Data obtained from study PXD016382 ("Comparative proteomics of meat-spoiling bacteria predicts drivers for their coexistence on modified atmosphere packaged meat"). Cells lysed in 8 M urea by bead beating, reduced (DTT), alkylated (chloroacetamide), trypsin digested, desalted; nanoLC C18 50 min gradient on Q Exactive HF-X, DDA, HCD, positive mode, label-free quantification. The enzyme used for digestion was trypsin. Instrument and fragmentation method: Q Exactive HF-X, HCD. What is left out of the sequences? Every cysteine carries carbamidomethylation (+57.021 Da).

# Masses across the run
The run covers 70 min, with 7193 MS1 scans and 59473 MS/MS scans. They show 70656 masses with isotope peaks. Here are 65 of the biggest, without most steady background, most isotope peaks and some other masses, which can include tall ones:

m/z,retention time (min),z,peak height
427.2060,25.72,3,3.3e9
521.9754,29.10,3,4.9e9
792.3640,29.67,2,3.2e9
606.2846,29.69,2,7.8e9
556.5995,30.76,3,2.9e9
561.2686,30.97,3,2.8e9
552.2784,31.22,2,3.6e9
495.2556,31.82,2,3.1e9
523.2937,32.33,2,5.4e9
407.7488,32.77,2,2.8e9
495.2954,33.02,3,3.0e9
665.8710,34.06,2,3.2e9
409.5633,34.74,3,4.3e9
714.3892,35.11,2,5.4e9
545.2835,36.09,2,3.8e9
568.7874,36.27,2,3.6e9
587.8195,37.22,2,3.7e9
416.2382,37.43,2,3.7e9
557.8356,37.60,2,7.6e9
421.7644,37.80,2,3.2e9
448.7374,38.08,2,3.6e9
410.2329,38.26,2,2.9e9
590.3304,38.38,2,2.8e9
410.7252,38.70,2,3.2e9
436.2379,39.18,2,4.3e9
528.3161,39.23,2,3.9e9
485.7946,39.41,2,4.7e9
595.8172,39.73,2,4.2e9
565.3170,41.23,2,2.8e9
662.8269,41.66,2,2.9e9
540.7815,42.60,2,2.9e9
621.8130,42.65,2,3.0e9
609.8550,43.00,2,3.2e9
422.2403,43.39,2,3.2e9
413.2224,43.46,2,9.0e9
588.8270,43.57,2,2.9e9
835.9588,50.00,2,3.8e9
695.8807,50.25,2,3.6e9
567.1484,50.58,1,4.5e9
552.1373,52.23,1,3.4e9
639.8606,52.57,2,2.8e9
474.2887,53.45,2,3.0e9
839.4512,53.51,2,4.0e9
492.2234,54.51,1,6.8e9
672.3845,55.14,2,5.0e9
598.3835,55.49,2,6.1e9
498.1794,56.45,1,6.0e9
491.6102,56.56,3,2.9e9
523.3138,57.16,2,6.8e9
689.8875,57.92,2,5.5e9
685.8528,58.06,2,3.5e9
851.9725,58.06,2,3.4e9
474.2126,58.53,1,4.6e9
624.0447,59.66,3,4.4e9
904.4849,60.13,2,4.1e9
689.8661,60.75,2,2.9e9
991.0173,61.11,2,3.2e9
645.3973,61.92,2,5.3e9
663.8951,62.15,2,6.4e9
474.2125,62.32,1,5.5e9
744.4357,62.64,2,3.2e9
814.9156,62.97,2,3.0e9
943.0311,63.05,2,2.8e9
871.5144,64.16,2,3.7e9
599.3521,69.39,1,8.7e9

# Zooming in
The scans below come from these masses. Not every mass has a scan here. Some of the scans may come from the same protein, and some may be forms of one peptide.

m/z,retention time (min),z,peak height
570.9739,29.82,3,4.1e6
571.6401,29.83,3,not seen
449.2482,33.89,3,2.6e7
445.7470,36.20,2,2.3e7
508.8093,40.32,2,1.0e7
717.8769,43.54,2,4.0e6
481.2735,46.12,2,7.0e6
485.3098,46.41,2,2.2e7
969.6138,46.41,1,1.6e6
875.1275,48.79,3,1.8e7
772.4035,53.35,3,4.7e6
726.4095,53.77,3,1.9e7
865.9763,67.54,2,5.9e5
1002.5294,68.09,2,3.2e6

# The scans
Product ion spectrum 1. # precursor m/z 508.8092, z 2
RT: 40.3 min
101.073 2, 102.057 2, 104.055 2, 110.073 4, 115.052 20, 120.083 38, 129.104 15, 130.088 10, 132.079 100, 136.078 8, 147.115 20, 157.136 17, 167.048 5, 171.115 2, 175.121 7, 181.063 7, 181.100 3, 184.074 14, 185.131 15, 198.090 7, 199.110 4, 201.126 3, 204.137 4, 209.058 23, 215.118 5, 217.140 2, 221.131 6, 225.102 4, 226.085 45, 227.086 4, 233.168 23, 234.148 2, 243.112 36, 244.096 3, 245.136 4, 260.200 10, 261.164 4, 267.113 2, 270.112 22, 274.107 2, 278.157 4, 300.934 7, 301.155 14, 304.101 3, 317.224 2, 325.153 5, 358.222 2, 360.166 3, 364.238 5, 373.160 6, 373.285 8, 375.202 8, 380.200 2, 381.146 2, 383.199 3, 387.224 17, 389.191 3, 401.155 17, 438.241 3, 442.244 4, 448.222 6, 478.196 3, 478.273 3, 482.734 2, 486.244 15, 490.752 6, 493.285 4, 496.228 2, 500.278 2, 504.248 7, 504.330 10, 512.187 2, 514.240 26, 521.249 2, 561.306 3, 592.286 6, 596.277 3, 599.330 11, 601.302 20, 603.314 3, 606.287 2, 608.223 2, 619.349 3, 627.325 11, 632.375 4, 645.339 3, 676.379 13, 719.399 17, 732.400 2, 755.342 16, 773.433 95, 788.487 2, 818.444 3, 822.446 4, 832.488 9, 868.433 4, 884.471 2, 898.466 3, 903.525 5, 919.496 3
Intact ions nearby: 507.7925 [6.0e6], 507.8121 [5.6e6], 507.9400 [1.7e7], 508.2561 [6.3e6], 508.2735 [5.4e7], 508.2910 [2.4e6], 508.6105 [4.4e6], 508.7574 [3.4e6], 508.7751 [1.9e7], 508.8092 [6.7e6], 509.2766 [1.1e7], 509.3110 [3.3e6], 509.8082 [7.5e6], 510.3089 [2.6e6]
Rank 1: IAISGEIVSK (0.70)
Fragment annotation: 102.057 = E immonium, 129.104 = y1-H2O, 130.088 = y1-NH3, 147.115 = y1, 157.136 = a2, 185.131 = b2, 234.148 = y2, 632.375 = y6, 719.399 = y7, 832.488 = y8, 903.525 = y9
Probable second peptide in the scan: LLHELTDVPEAER (3+, m/z 507.94): 175.121 = y1, 364.238 = b3, 375.202 = y3, 493.285 = b4, 504.248 = y4, 601.302 = y5, 822.446 = b7

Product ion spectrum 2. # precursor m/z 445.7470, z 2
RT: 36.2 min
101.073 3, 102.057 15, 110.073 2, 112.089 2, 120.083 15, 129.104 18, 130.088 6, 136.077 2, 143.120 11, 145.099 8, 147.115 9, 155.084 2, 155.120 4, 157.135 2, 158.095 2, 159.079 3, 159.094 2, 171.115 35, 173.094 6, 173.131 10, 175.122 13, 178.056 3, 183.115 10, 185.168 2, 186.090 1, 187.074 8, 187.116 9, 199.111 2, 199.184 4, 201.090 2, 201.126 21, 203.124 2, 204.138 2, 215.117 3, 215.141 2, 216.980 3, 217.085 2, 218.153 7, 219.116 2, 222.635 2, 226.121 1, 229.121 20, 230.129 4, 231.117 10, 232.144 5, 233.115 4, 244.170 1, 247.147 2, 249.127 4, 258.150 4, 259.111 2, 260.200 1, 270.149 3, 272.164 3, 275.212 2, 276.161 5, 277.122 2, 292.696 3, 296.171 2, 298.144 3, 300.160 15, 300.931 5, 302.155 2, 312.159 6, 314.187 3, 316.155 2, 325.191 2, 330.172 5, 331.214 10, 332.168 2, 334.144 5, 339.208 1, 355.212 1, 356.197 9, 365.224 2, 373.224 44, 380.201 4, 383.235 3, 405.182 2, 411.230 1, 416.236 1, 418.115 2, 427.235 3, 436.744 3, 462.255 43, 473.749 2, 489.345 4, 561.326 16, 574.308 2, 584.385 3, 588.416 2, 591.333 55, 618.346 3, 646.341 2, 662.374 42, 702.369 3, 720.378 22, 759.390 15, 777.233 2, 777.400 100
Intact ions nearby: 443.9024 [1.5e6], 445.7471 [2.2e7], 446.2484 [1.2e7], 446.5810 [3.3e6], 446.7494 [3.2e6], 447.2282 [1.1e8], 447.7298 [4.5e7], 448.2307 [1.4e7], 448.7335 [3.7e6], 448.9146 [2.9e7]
Rank 1: IDTVMVGR (0.99)
Fragment annotation: 112.089 = R-NH3 immonium, 158.095 = y1-NH3, 175.122 = y1, 201.126 = a2, 215.117 = y2-NH3, 229.121 = b2, 232.144 = y2, 298.144 = int DTV-H2O, 312.159 = b3-H2O, 314.187 = y3-NH3, 316.155 = int DTV, 330.172 = b3, 331.214 = y3, 332.168 = int TVM, 380.201 = y7-H2O^2+, 411.230 = b4-H2O, 436.744 = prec-H2O^2+, 462.255 = y4, 561.326 = y5, 662.374 = y6, 759.390 = y7-H2O, 777.400 = y7

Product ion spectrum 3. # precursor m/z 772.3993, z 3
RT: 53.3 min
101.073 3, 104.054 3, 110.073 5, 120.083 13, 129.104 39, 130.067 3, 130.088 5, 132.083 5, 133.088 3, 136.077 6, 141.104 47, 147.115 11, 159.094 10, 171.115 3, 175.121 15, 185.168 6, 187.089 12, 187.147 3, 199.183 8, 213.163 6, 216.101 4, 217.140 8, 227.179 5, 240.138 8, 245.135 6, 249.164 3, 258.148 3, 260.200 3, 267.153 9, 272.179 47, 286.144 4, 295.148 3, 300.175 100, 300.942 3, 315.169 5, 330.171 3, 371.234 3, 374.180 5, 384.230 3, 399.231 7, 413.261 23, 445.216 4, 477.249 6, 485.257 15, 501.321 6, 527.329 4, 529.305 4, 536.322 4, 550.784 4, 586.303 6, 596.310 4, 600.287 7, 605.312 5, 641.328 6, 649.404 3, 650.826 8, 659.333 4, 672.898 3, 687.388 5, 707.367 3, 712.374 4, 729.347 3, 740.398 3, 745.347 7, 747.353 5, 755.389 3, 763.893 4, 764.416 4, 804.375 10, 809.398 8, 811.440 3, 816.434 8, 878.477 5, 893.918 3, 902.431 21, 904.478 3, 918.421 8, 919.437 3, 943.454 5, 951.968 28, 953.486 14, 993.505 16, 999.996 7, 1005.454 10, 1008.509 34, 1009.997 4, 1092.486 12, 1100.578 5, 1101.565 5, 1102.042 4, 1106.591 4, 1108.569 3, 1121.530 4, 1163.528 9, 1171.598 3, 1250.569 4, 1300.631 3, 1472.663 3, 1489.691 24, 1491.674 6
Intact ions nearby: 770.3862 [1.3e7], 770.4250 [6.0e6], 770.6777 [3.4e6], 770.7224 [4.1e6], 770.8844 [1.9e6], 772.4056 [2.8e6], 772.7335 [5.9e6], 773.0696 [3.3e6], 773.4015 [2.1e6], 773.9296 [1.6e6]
Rank 1: IWIVGEKPTQASSNGFDFYR (0.99)
Fragment annotation: 101.073 = Q immonium, 120.083 = F immonium, 136.077 = Y immonium, 159.094 = W immonium, 175.121 = y1, 185.168 = int IV-CO, 213.163 = int IV, 240.138 = int EK-H2O, 258.148 = int EK, 272.179 = a2, 286.144 = int VGE, 300.175 = b2, 315.169 = int GEK, 374.180 = y5^2+, 399.231 = int IVGE, 413.261 = b3, 485.257 = y3, 600.287 = y4, 729.347 = y5-H2O, 745.347 = y13^2+, 747.353 = y5, 804.375 = y6, 809.398 = y14^2+, 893.918 = y16-NH3^2+, 902.431 = y16^2+, 918.421 = y7, 943.454 = y17-NH3^2+, 951.968 = y17^2+, 999.996 = y18-NH3^2+, 1005.454 = y8, 1008.509 = y18^2+, 1092.486 = y9, 1163.528 = y10, 1472.663 = y13-NH3, 1489.691 = y13

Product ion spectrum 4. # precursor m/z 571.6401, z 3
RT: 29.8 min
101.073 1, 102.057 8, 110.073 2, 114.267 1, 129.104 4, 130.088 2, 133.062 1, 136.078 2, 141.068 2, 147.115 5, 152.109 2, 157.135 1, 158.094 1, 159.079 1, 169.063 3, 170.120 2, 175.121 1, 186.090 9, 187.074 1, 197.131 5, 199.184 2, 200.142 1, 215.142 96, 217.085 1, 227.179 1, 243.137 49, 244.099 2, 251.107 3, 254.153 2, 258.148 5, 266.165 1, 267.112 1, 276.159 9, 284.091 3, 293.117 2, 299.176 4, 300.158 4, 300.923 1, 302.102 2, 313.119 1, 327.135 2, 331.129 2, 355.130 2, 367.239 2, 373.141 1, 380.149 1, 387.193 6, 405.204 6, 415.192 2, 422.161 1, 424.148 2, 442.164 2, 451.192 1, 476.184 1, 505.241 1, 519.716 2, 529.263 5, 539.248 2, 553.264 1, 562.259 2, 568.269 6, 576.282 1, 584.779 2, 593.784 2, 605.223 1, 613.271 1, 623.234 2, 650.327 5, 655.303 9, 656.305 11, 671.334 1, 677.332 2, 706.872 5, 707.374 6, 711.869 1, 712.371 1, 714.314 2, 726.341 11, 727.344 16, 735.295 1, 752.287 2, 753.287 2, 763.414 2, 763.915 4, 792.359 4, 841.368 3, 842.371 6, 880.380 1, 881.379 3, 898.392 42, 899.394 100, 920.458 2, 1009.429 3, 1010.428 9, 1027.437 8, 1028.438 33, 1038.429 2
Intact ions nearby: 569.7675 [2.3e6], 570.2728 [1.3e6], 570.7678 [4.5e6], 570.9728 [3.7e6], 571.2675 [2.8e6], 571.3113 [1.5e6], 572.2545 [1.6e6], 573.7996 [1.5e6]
Rank 1: ANLLIEHKDTASNER picked at isotope +2 (0.90)
Fragment annotation: 102.057 = E immonium, 110.073 = H immonium, 158.094 = a2, 169.063 = b2-NH3, 175.121 = y1, 186.090 = b2, 299.176 = b3, 505.241 = y4, 529.263 = y9^2+, 576.282 = y5, 584.779 = y10-H2O^2+, 593.784 = y10^2+, 650.327 = y11^2+, 677.332 = y6, 706.872 = y12^2+, 707.374 = y12^2+ M+1, 763.414 = y13^2+, 763.915 = y13^2+ M+1, 792.359 = y7, 920.458 = y8

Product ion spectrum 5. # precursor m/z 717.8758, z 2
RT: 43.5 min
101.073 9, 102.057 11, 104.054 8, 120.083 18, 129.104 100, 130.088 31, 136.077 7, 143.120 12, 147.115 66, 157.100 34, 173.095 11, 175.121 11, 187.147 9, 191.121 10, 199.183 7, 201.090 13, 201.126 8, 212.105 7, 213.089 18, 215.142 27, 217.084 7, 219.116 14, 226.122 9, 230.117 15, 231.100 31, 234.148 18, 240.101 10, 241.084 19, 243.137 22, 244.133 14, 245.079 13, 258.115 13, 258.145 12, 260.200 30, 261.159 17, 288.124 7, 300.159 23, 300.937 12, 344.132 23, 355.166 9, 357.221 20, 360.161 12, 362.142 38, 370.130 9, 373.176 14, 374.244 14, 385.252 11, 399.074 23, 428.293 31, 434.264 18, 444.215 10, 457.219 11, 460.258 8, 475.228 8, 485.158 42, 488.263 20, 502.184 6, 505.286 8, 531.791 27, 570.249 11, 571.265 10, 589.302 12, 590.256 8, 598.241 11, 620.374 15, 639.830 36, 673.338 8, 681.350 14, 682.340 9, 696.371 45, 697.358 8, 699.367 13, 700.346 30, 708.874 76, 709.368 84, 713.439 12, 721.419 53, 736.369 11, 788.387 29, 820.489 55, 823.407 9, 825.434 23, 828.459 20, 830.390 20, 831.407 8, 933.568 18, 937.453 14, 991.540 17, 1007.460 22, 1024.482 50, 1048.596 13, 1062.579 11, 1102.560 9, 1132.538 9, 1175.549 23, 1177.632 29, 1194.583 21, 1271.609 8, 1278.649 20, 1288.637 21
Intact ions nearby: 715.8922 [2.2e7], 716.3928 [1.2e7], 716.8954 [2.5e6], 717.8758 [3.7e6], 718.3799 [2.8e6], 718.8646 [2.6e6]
Rank 1: QEEDIVTSVSLSK (0.90)
Fragment annotation: 101.073 = a1, 102.057 = E immonium, 129.104 = y1-H2O, 130.088 = y1-NH3, 147.115 = y1, 230.117 = a2, 234.148 = y2, 240.101 = b2-H2O, 241.084 = b2-NH3, 258.115 = b2, 370.130 = b3-NH3, 434.264 = y4, 485.158 = b4-NH3, 502.184 = b4, 598.241 = b5-NH3, 620.374 = y6, 708.874 = prec-H2O^2+, 709.368 = prec-NH3^2+, 721.419 = y7, 820.489 = y8, 933.568 = y9, 1048.596 = y10, 1177.632 = y11, 1271.609 = b12-NH3, 1288.637 = b12

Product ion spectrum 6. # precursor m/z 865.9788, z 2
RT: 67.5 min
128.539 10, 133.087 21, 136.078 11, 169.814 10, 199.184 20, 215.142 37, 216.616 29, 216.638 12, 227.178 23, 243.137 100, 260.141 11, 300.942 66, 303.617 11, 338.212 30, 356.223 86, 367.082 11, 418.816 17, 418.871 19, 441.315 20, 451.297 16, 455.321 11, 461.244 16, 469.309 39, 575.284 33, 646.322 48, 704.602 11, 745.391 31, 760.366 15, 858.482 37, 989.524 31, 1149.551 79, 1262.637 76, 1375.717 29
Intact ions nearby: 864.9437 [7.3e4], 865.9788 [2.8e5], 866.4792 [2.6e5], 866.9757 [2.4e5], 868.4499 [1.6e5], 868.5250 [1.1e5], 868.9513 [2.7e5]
Rank 1: ELLILCMLVANGQEK (0.99)
Fragment annotation: 199.184 = int LL-CO, 215.142 = a2, 227.178 = int LL, 243.137 = b2, 338.212 = b3-H2O, 356.223 = b3, 441.315 = a4, 451.297 = b4-H2O, 461.244 = y4, 469.309 = b4, 575.284 = y5, 646.322 = y6, 745.391 = y7, 858.482 = y8, 989.524 = y9, 1149.551 = y10, 1262.637 = y11, 1375.717 = y12

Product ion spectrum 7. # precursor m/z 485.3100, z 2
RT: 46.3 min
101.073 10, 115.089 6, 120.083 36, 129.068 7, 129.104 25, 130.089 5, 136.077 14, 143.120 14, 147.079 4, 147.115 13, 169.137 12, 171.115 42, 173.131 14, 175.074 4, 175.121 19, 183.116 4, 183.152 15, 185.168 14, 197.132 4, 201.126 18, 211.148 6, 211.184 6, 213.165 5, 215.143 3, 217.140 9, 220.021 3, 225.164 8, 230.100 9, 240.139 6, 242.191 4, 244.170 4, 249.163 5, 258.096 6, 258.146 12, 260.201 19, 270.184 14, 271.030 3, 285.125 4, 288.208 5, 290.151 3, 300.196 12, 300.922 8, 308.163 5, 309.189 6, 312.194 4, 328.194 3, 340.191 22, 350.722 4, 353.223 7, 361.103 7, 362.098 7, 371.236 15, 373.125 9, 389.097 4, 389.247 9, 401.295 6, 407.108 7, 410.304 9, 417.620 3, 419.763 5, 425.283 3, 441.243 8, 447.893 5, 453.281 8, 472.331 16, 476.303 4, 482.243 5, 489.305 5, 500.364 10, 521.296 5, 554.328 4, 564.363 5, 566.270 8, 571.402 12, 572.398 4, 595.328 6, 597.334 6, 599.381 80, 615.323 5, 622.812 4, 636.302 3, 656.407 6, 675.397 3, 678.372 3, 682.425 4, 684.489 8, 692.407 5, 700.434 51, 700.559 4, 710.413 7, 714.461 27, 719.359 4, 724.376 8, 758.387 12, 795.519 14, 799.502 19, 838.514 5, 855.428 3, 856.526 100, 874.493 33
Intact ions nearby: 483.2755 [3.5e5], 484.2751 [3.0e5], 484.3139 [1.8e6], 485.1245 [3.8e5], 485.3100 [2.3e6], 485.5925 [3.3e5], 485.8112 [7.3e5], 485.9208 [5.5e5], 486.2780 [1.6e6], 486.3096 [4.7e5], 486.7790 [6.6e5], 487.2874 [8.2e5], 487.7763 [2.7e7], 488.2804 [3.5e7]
Rank 1: IGVTPIEIK (0.99)
Fragment annotation: 129.104 = y1-H2O, 130.089 = y1-NH3, 143.120 = a2, 147.115 = y1, 171.115 = b2, 173.131 = int VT-CO, 183.116 = int VT-H2O, 183.152 = int PI-CO, 201.126 = int VT, 211.148 = int PI, 240.139 = int GVT-H2O, 242.191 = a3, 258.146 = int GVT, 260.201 = y2, 270.184 = b3, 300.196 = y5^2+, 312.194 = int TPI, 340.191 = int PIE, 350.722 = y6^2+, 353.223 = b4-H2O, 371.236 = b4, 389.247 = y3, 419.763 = y8-H2O^2+, 441.243 = int TPIE, 476.303 = prec-H2O^2+, 599.381 = y5, 682.425 = y6-H2O, 692.407 = b7-H2O, 700.434 = y6, 710.413 = b7, 799.502 = y7, 838.514 = y8-H2O, 856.526 = y8

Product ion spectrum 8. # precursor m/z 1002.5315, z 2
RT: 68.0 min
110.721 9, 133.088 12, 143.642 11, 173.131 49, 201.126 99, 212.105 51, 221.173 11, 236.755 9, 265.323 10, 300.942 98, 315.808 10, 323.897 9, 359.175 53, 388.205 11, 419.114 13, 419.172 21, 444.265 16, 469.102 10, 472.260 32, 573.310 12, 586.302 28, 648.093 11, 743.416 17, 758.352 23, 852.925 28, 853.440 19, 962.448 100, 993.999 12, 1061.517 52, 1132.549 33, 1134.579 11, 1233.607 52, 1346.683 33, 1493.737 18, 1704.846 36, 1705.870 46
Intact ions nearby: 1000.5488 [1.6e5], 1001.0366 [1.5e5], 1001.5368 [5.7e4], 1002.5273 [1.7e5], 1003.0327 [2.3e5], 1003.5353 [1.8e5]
Rank 1: TVVPNFLTAVGFGDFYTR (0.99)
Fragment annotation: 173.131 = a2, 201.126 = b2, 212.105 = int PN, 359.175 = int PNF, 472.260 = int PNFL, 573.310 = int PNFLT, 586.302 = y4, 758.352 = y6, 852.925 = y15^2+, 962.448 = y8, 993.999 = prec-NH3^2+, 1061.517 = y9, 1132.549 = y10, 1233.607 = y11, 1346.683 = y12, 1493.737 = y13, 1704.846 = y15

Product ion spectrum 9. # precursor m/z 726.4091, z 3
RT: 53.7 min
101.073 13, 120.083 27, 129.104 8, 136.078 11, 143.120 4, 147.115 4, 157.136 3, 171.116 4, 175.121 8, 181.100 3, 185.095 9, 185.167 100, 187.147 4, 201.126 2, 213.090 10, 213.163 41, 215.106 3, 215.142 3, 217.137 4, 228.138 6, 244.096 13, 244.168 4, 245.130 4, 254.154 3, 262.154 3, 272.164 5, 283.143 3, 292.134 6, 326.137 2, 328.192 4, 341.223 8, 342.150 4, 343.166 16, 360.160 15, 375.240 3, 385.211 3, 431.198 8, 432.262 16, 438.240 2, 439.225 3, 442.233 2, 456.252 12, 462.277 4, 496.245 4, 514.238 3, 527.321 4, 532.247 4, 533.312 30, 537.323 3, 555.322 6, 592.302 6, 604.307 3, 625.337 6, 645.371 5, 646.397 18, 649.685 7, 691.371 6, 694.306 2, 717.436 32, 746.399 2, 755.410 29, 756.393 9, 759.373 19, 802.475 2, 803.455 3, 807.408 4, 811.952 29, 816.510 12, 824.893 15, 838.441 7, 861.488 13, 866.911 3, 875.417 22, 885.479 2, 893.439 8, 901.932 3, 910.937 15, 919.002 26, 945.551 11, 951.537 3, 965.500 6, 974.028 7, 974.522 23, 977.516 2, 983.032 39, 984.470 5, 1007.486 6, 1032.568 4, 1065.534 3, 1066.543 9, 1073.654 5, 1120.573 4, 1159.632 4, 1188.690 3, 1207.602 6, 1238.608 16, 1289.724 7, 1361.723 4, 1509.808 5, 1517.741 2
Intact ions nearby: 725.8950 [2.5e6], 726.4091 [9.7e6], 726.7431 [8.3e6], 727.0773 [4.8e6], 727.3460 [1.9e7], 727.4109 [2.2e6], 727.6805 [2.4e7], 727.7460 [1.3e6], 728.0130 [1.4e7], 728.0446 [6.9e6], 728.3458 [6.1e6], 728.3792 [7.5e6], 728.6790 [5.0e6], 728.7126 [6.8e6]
Rank 1: LVQDVLGYTDKEVAITGLSR (0.99)
Fragment annotation: 101.073 = Q immonium, 136.078 = Y immonium, 143.120 = int LG-CO, 171.116 = int LG, 175.121 = y1, 185.167 = a2, 187.147 = int IT-CO, 201.126 = int LS, 213.163 = b2, 215.106 = int DV, 215.142 = int IT, 228.138 = int VQ, 244.096 = int QD, 245.130 = y2-NH3, 254.154 = int ITG-H2O, 262.154 = y2, 272.164 = int ITG, 328.192 = int DVL, 341.223 = b3, 343.166 = int VQD, 375.240 = y3, 385.211 = int DVLG, 432.262 = y4, 438.240 = b4-H2O, 439.225 = b4-NH3, 442.233 = int VQDV, 456.252 = b4, 533.312 = y5, 537.323 = y10^2+, 555.322 = b5, 645.371 = y12^2+, 646.397 = y6, 717.436 = y7, 746.399 = y14-H2O^2+, 755.410 = y14^2+, 811.952 = y15^2+, 816.510 = y8, 861.488 = y16^2+, 919.002 = y17^2+, 945.551 = y9, 974.028 = y18-H2O^2+, 974.522 = y18-NH3^2+, 983.032 = y18^2+, 1032.568 = y19^2+, 1073.654 = y10, 1289.724 = y12, 1361.723 = b12, 1509.808 = y14

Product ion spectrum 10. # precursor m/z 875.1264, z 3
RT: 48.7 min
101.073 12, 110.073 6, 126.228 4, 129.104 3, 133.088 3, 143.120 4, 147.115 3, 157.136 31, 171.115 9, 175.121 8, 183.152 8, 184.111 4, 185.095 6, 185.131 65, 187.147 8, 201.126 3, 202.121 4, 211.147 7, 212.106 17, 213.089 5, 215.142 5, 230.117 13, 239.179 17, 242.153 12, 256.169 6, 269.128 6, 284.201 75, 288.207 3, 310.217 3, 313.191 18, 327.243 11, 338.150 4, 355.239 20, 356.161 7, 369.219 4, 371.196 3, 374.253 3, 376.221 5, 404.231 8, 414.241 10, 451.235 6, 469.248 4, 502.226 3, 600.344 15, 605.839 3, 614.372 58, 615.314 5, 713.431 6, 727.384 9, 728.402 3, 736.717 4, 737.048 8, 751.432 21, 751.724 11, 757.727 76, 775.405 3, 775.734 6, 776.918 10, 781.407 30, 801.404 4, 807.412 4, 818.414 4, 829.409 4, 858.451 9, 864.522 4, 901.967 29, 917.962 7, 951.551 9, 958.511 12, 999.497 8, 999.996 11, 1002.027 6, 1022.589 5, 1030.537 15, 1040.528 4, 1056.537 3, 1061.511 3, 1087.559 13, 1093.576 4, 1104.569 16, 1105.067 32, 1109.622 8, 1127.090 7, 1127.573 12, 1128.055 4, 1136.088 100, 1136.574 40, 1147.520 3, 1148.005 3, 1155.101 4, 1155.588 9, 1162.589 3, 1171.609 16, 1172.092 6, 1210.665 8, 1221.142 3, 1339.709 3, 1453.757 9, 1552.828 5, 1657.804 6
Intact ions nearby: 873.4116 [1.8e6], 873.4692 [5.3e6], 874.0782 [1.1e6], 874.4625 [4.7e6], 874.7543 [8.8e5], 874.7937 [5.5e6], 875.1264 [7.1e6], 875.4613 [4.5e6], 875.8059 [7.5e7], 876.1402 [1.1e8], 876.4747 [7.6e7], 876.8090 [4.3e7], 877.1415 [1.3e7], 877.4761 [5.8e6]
Rank 1: AIQTPIYGDEIQQAHQDLPENLK picked at isotope +2 (0.90)
Fragment annotation: 101.073 = Q immonium, 110.073 = H immonium, 129.104 = y1-H2O, 147.115 = y1, 157.136 = a2, 185.131 = b2, 313.191 = b3, 414.241 = b4, 600.344 = y5, 713.431 = y6, 917.962 = y16^2+, 999.497 = y17^2+, 999.996 = y17^2+ M+1, 1093.576 = y9, 1104.569 = y19^2+, 1105.067 = y19^2+ M+1

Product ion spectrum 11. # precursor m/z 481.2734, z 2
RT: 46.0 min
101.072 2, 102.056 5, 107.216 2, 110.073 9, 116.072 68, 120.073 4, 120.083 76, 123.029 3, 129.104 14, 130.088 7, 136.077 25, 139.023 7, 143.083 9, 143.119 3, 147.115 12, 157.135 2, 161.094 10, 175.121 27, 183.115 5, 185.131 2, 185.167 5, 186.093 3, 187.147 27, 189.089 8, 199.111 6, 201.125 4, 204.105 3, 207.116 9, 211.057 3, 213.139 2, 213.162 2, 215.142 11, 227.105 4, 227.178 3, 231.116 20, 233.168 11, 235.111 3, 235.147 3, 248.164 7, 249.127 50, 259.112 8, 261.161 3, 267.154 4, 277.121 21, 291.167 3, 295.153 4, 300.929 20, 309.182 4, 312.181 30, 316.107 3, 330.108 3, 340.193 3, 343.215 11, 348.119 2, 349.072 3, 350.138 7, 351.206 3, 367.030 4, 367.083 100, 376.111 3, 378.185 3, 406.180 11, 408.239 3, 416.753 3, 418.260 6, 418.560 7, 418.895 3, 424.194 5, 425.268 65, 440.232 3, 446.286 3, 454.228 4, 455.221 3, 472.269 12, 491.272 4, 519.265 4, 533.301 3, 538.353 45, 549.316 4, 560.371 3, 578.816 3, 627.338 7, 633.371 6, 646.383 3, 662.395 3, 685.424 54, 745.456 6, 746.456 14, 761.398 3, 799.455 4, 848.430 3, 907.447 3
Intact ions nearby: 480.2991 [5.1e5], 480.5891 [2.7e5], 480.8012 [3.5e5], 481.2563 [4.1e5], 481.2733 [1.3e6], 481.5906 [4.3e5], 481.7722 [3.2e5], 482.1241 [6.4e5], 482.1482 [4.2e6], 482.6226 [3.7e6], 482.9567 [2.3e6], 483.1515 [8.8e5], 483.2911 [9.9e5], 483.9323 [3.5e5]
Rank 1: EFFILHR (0.99)
Fragment annotation: 102.056 = a1, 110.073 = H immonium, 120.083 = F immonium, 175.121 = y1, 227.178 = int IL, 233.168 = int FI-CO, 249.127 = a2, 259.112 = b2-H2O, 261.161 = int FI, 277.121 = b2, 295.153 = y2-NH3, 312.181 = y2, 343.215 = y5^2+, 406.180 = b3-H2O, 408.239 = y3-NH3, 416.753 = y6^2+, 424.194 = b3, 425.268 = y3, 472.269 = prec-H2O^2+, 519.265 = b4-H2O, 538.353 = y4, 685.424 = y5

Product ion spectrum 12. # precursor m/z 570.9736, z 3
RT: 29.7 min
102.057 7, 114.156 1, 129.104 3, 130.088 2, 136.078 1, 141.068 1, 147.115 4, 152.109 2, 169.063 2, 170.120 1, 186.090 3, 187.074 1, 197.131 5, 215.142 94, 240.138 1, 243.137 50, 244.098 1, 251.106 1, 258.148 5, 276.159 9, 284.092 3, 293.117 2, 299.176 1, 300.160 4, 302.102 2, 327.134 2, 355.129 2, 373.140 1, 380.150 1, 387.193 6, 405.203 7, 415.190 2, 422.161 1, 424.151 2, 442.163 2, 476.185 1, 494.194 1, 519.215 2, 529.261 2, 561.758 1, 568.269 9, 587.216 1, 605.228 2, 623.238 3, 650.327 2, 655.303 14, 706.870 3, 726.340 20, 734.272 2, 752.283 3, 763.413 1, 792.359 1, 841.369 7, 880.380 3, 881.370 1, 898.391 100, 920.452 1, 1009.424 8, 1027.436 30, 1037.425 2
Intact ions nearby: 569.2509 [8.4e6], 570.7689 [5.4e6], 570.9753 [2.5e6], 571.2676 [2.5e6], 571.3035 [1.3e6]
Rank 1: ANLLIEHKDTASNER (0.90)
Fragment annotation: 102.057 = E immonium, 169.063 = b2-NH3, 186.090 = b2, 299.176 = b3, 529.261 = y9^2+, 650.327 = y11^2+, 706.870 = y12^2+, 763.413 = y13^2+, 792.359 = y7, 920.452 = y8

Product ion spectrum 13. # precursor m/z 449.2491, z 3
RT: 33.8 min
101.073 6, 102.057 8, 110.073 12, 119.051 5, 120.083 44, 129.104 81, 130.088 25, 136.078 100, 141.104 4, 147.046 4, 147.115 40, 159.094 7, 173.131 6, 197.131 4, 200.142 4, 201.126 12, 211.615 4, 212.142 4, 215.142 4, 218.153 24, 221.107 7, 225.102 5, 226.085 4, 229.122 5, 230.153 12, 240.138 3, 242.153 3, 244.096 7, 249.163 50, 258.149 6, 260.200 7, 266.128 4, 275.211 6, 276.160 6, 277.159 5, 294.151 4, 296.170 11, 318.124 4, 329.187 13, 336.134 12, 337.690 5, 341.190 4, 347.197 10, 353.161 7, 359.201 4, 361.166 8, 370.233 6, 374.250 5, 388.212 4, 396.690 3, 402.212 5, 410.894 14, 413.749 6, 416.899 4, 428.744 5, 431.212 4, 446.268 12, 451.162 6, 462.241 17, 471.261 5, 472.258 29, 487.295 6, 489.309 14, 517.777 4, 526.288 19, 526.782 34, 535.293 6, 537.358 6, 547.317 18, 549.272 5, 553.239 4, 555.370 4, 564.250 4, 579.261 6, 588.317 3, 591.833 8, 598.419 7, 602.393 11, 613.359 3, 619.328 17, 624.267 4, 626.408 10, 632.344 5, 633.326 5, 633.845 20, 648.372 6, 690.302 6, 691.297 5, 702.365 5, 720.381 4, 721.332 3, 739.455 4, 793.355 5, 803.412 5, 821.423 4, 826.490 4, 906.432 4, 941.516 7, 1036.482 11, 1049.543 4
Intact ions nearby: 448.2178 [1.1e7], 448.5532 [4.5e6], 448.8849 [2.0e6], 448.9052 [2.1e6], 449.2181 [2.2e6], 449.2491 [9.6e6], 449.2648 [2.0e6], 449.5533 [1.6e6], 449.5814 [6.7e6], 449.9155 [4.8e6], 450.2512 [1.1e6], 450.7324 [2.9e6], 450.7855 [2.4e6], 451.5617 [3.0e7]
Rank 1: YIQDSHITQIK (0.99)
Fragment annotation: 101.073 = Q immonium, 110.073 = H immonium, 129.104 = y1-H2O, 130.088 = y1-NH3, 136.078 = Y immonium, 147.115 = y1, 249.163 = a2, 260.200 = y2, 277.159 = b2, 370.233 = y6^2+, 413.749 = y7^2+, 471.261 = y8^2+, 489.309 = y4, 526.288 = y9-H2O^2+, 526.782 = y9-NH3^2+, 535.293 = y9^2+, 591.833 = y10^2+, 602.393 = y5, 739.455 = y6, 826.490 = y7, 941.516 = y8

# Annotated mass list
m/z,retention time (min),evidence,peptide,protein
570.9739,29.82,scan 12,ANLLIEHKDTASNER,CDP-glycerol glycerophosphotransferase family protein (A0AAW8RE13)
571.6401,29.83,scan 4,ANLLIEHKDTASNER picked at isotope +2,CDP-glycerol glycerophosphotransferase family protein (A0AAW8RE13)
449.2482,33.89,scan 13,YIQDSHITQIK,CDP-glycerol glycerophosphotransferase family protein (A0AAW8RE13)
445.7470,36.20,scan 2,IDTVMVGR,CDP-glycerol glycerophosphotransferase family protein (A0AAW8RE13)
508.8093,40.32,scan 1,IAISGEIVSK (uncertain),"CDP-glycerol glycerophosphotransferase family protein (A0AAW8RE13), if the peptide is right"
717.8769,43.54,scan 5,QEEDIVTSVSLSK,CDP-glycerol glycerophosphotransferase family protein (A0AAW8RE13)
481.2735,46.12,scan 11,EFFILHR,CDP-glycerol glycerophosphotransferase family protein (A0AAW8RE13)
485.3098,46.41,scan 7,IGVTPIEIK,Carboxymuconolactone decarboxylase family protein (A0A2R8A2S7)
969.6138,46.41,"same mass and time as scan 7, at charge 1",IGVTPIEIK,Carboxymuconolactone decarboxylase family protein (A0A2R8A2S7)
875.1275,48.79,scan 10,AIQTPIYGDEIQQAHQDLPENLK picked at isotope +2,Carboxymuconolactone decarboxylase family protein (A0A2R8A2S7)
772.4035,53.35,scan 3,IWIVGEKPTQASSNGFDFYR,CDP-glycerol glycerophosphotransferase family protein (A0AAW8RE13)
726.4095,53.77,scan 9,LVQDVLGYTDKEVAITGLSR,CDP-glycerol glycerophosphotransferase family protein (A0AAW8RE13)
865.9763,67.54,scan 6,ELLILCMLVANGQEK,Carboxymuconolactone decarboxylase family protein (A0A2R8A2S7)
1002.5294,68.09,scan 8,TVVPNFLTAVGFGDFYTR,Carboxymuconolactone decarboxylase family protein (A0A2R8A2S7)

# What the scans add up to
- Scans 2, 3, 4, 5, 9, 11, 12 and 13: 7 peptides of CDP-glycerol glycerophosphotransferase family protein (MX635_10080, A0AAW8RE13). These scans cover residues 33-45, 53-59, 167-177, 199-206, 347-366, 481-500 and 679-693 of its 708 residues. Scan 1 may belong here too.
- Scans 6, 7, 8 and 10: 4 peptides of Carboxymuconolactone decarboxylase family protein (CKN69_06390, A0A2R8A2S7). These scans cover residues 78-86, 138-178 and 187-201 of its 246 residues.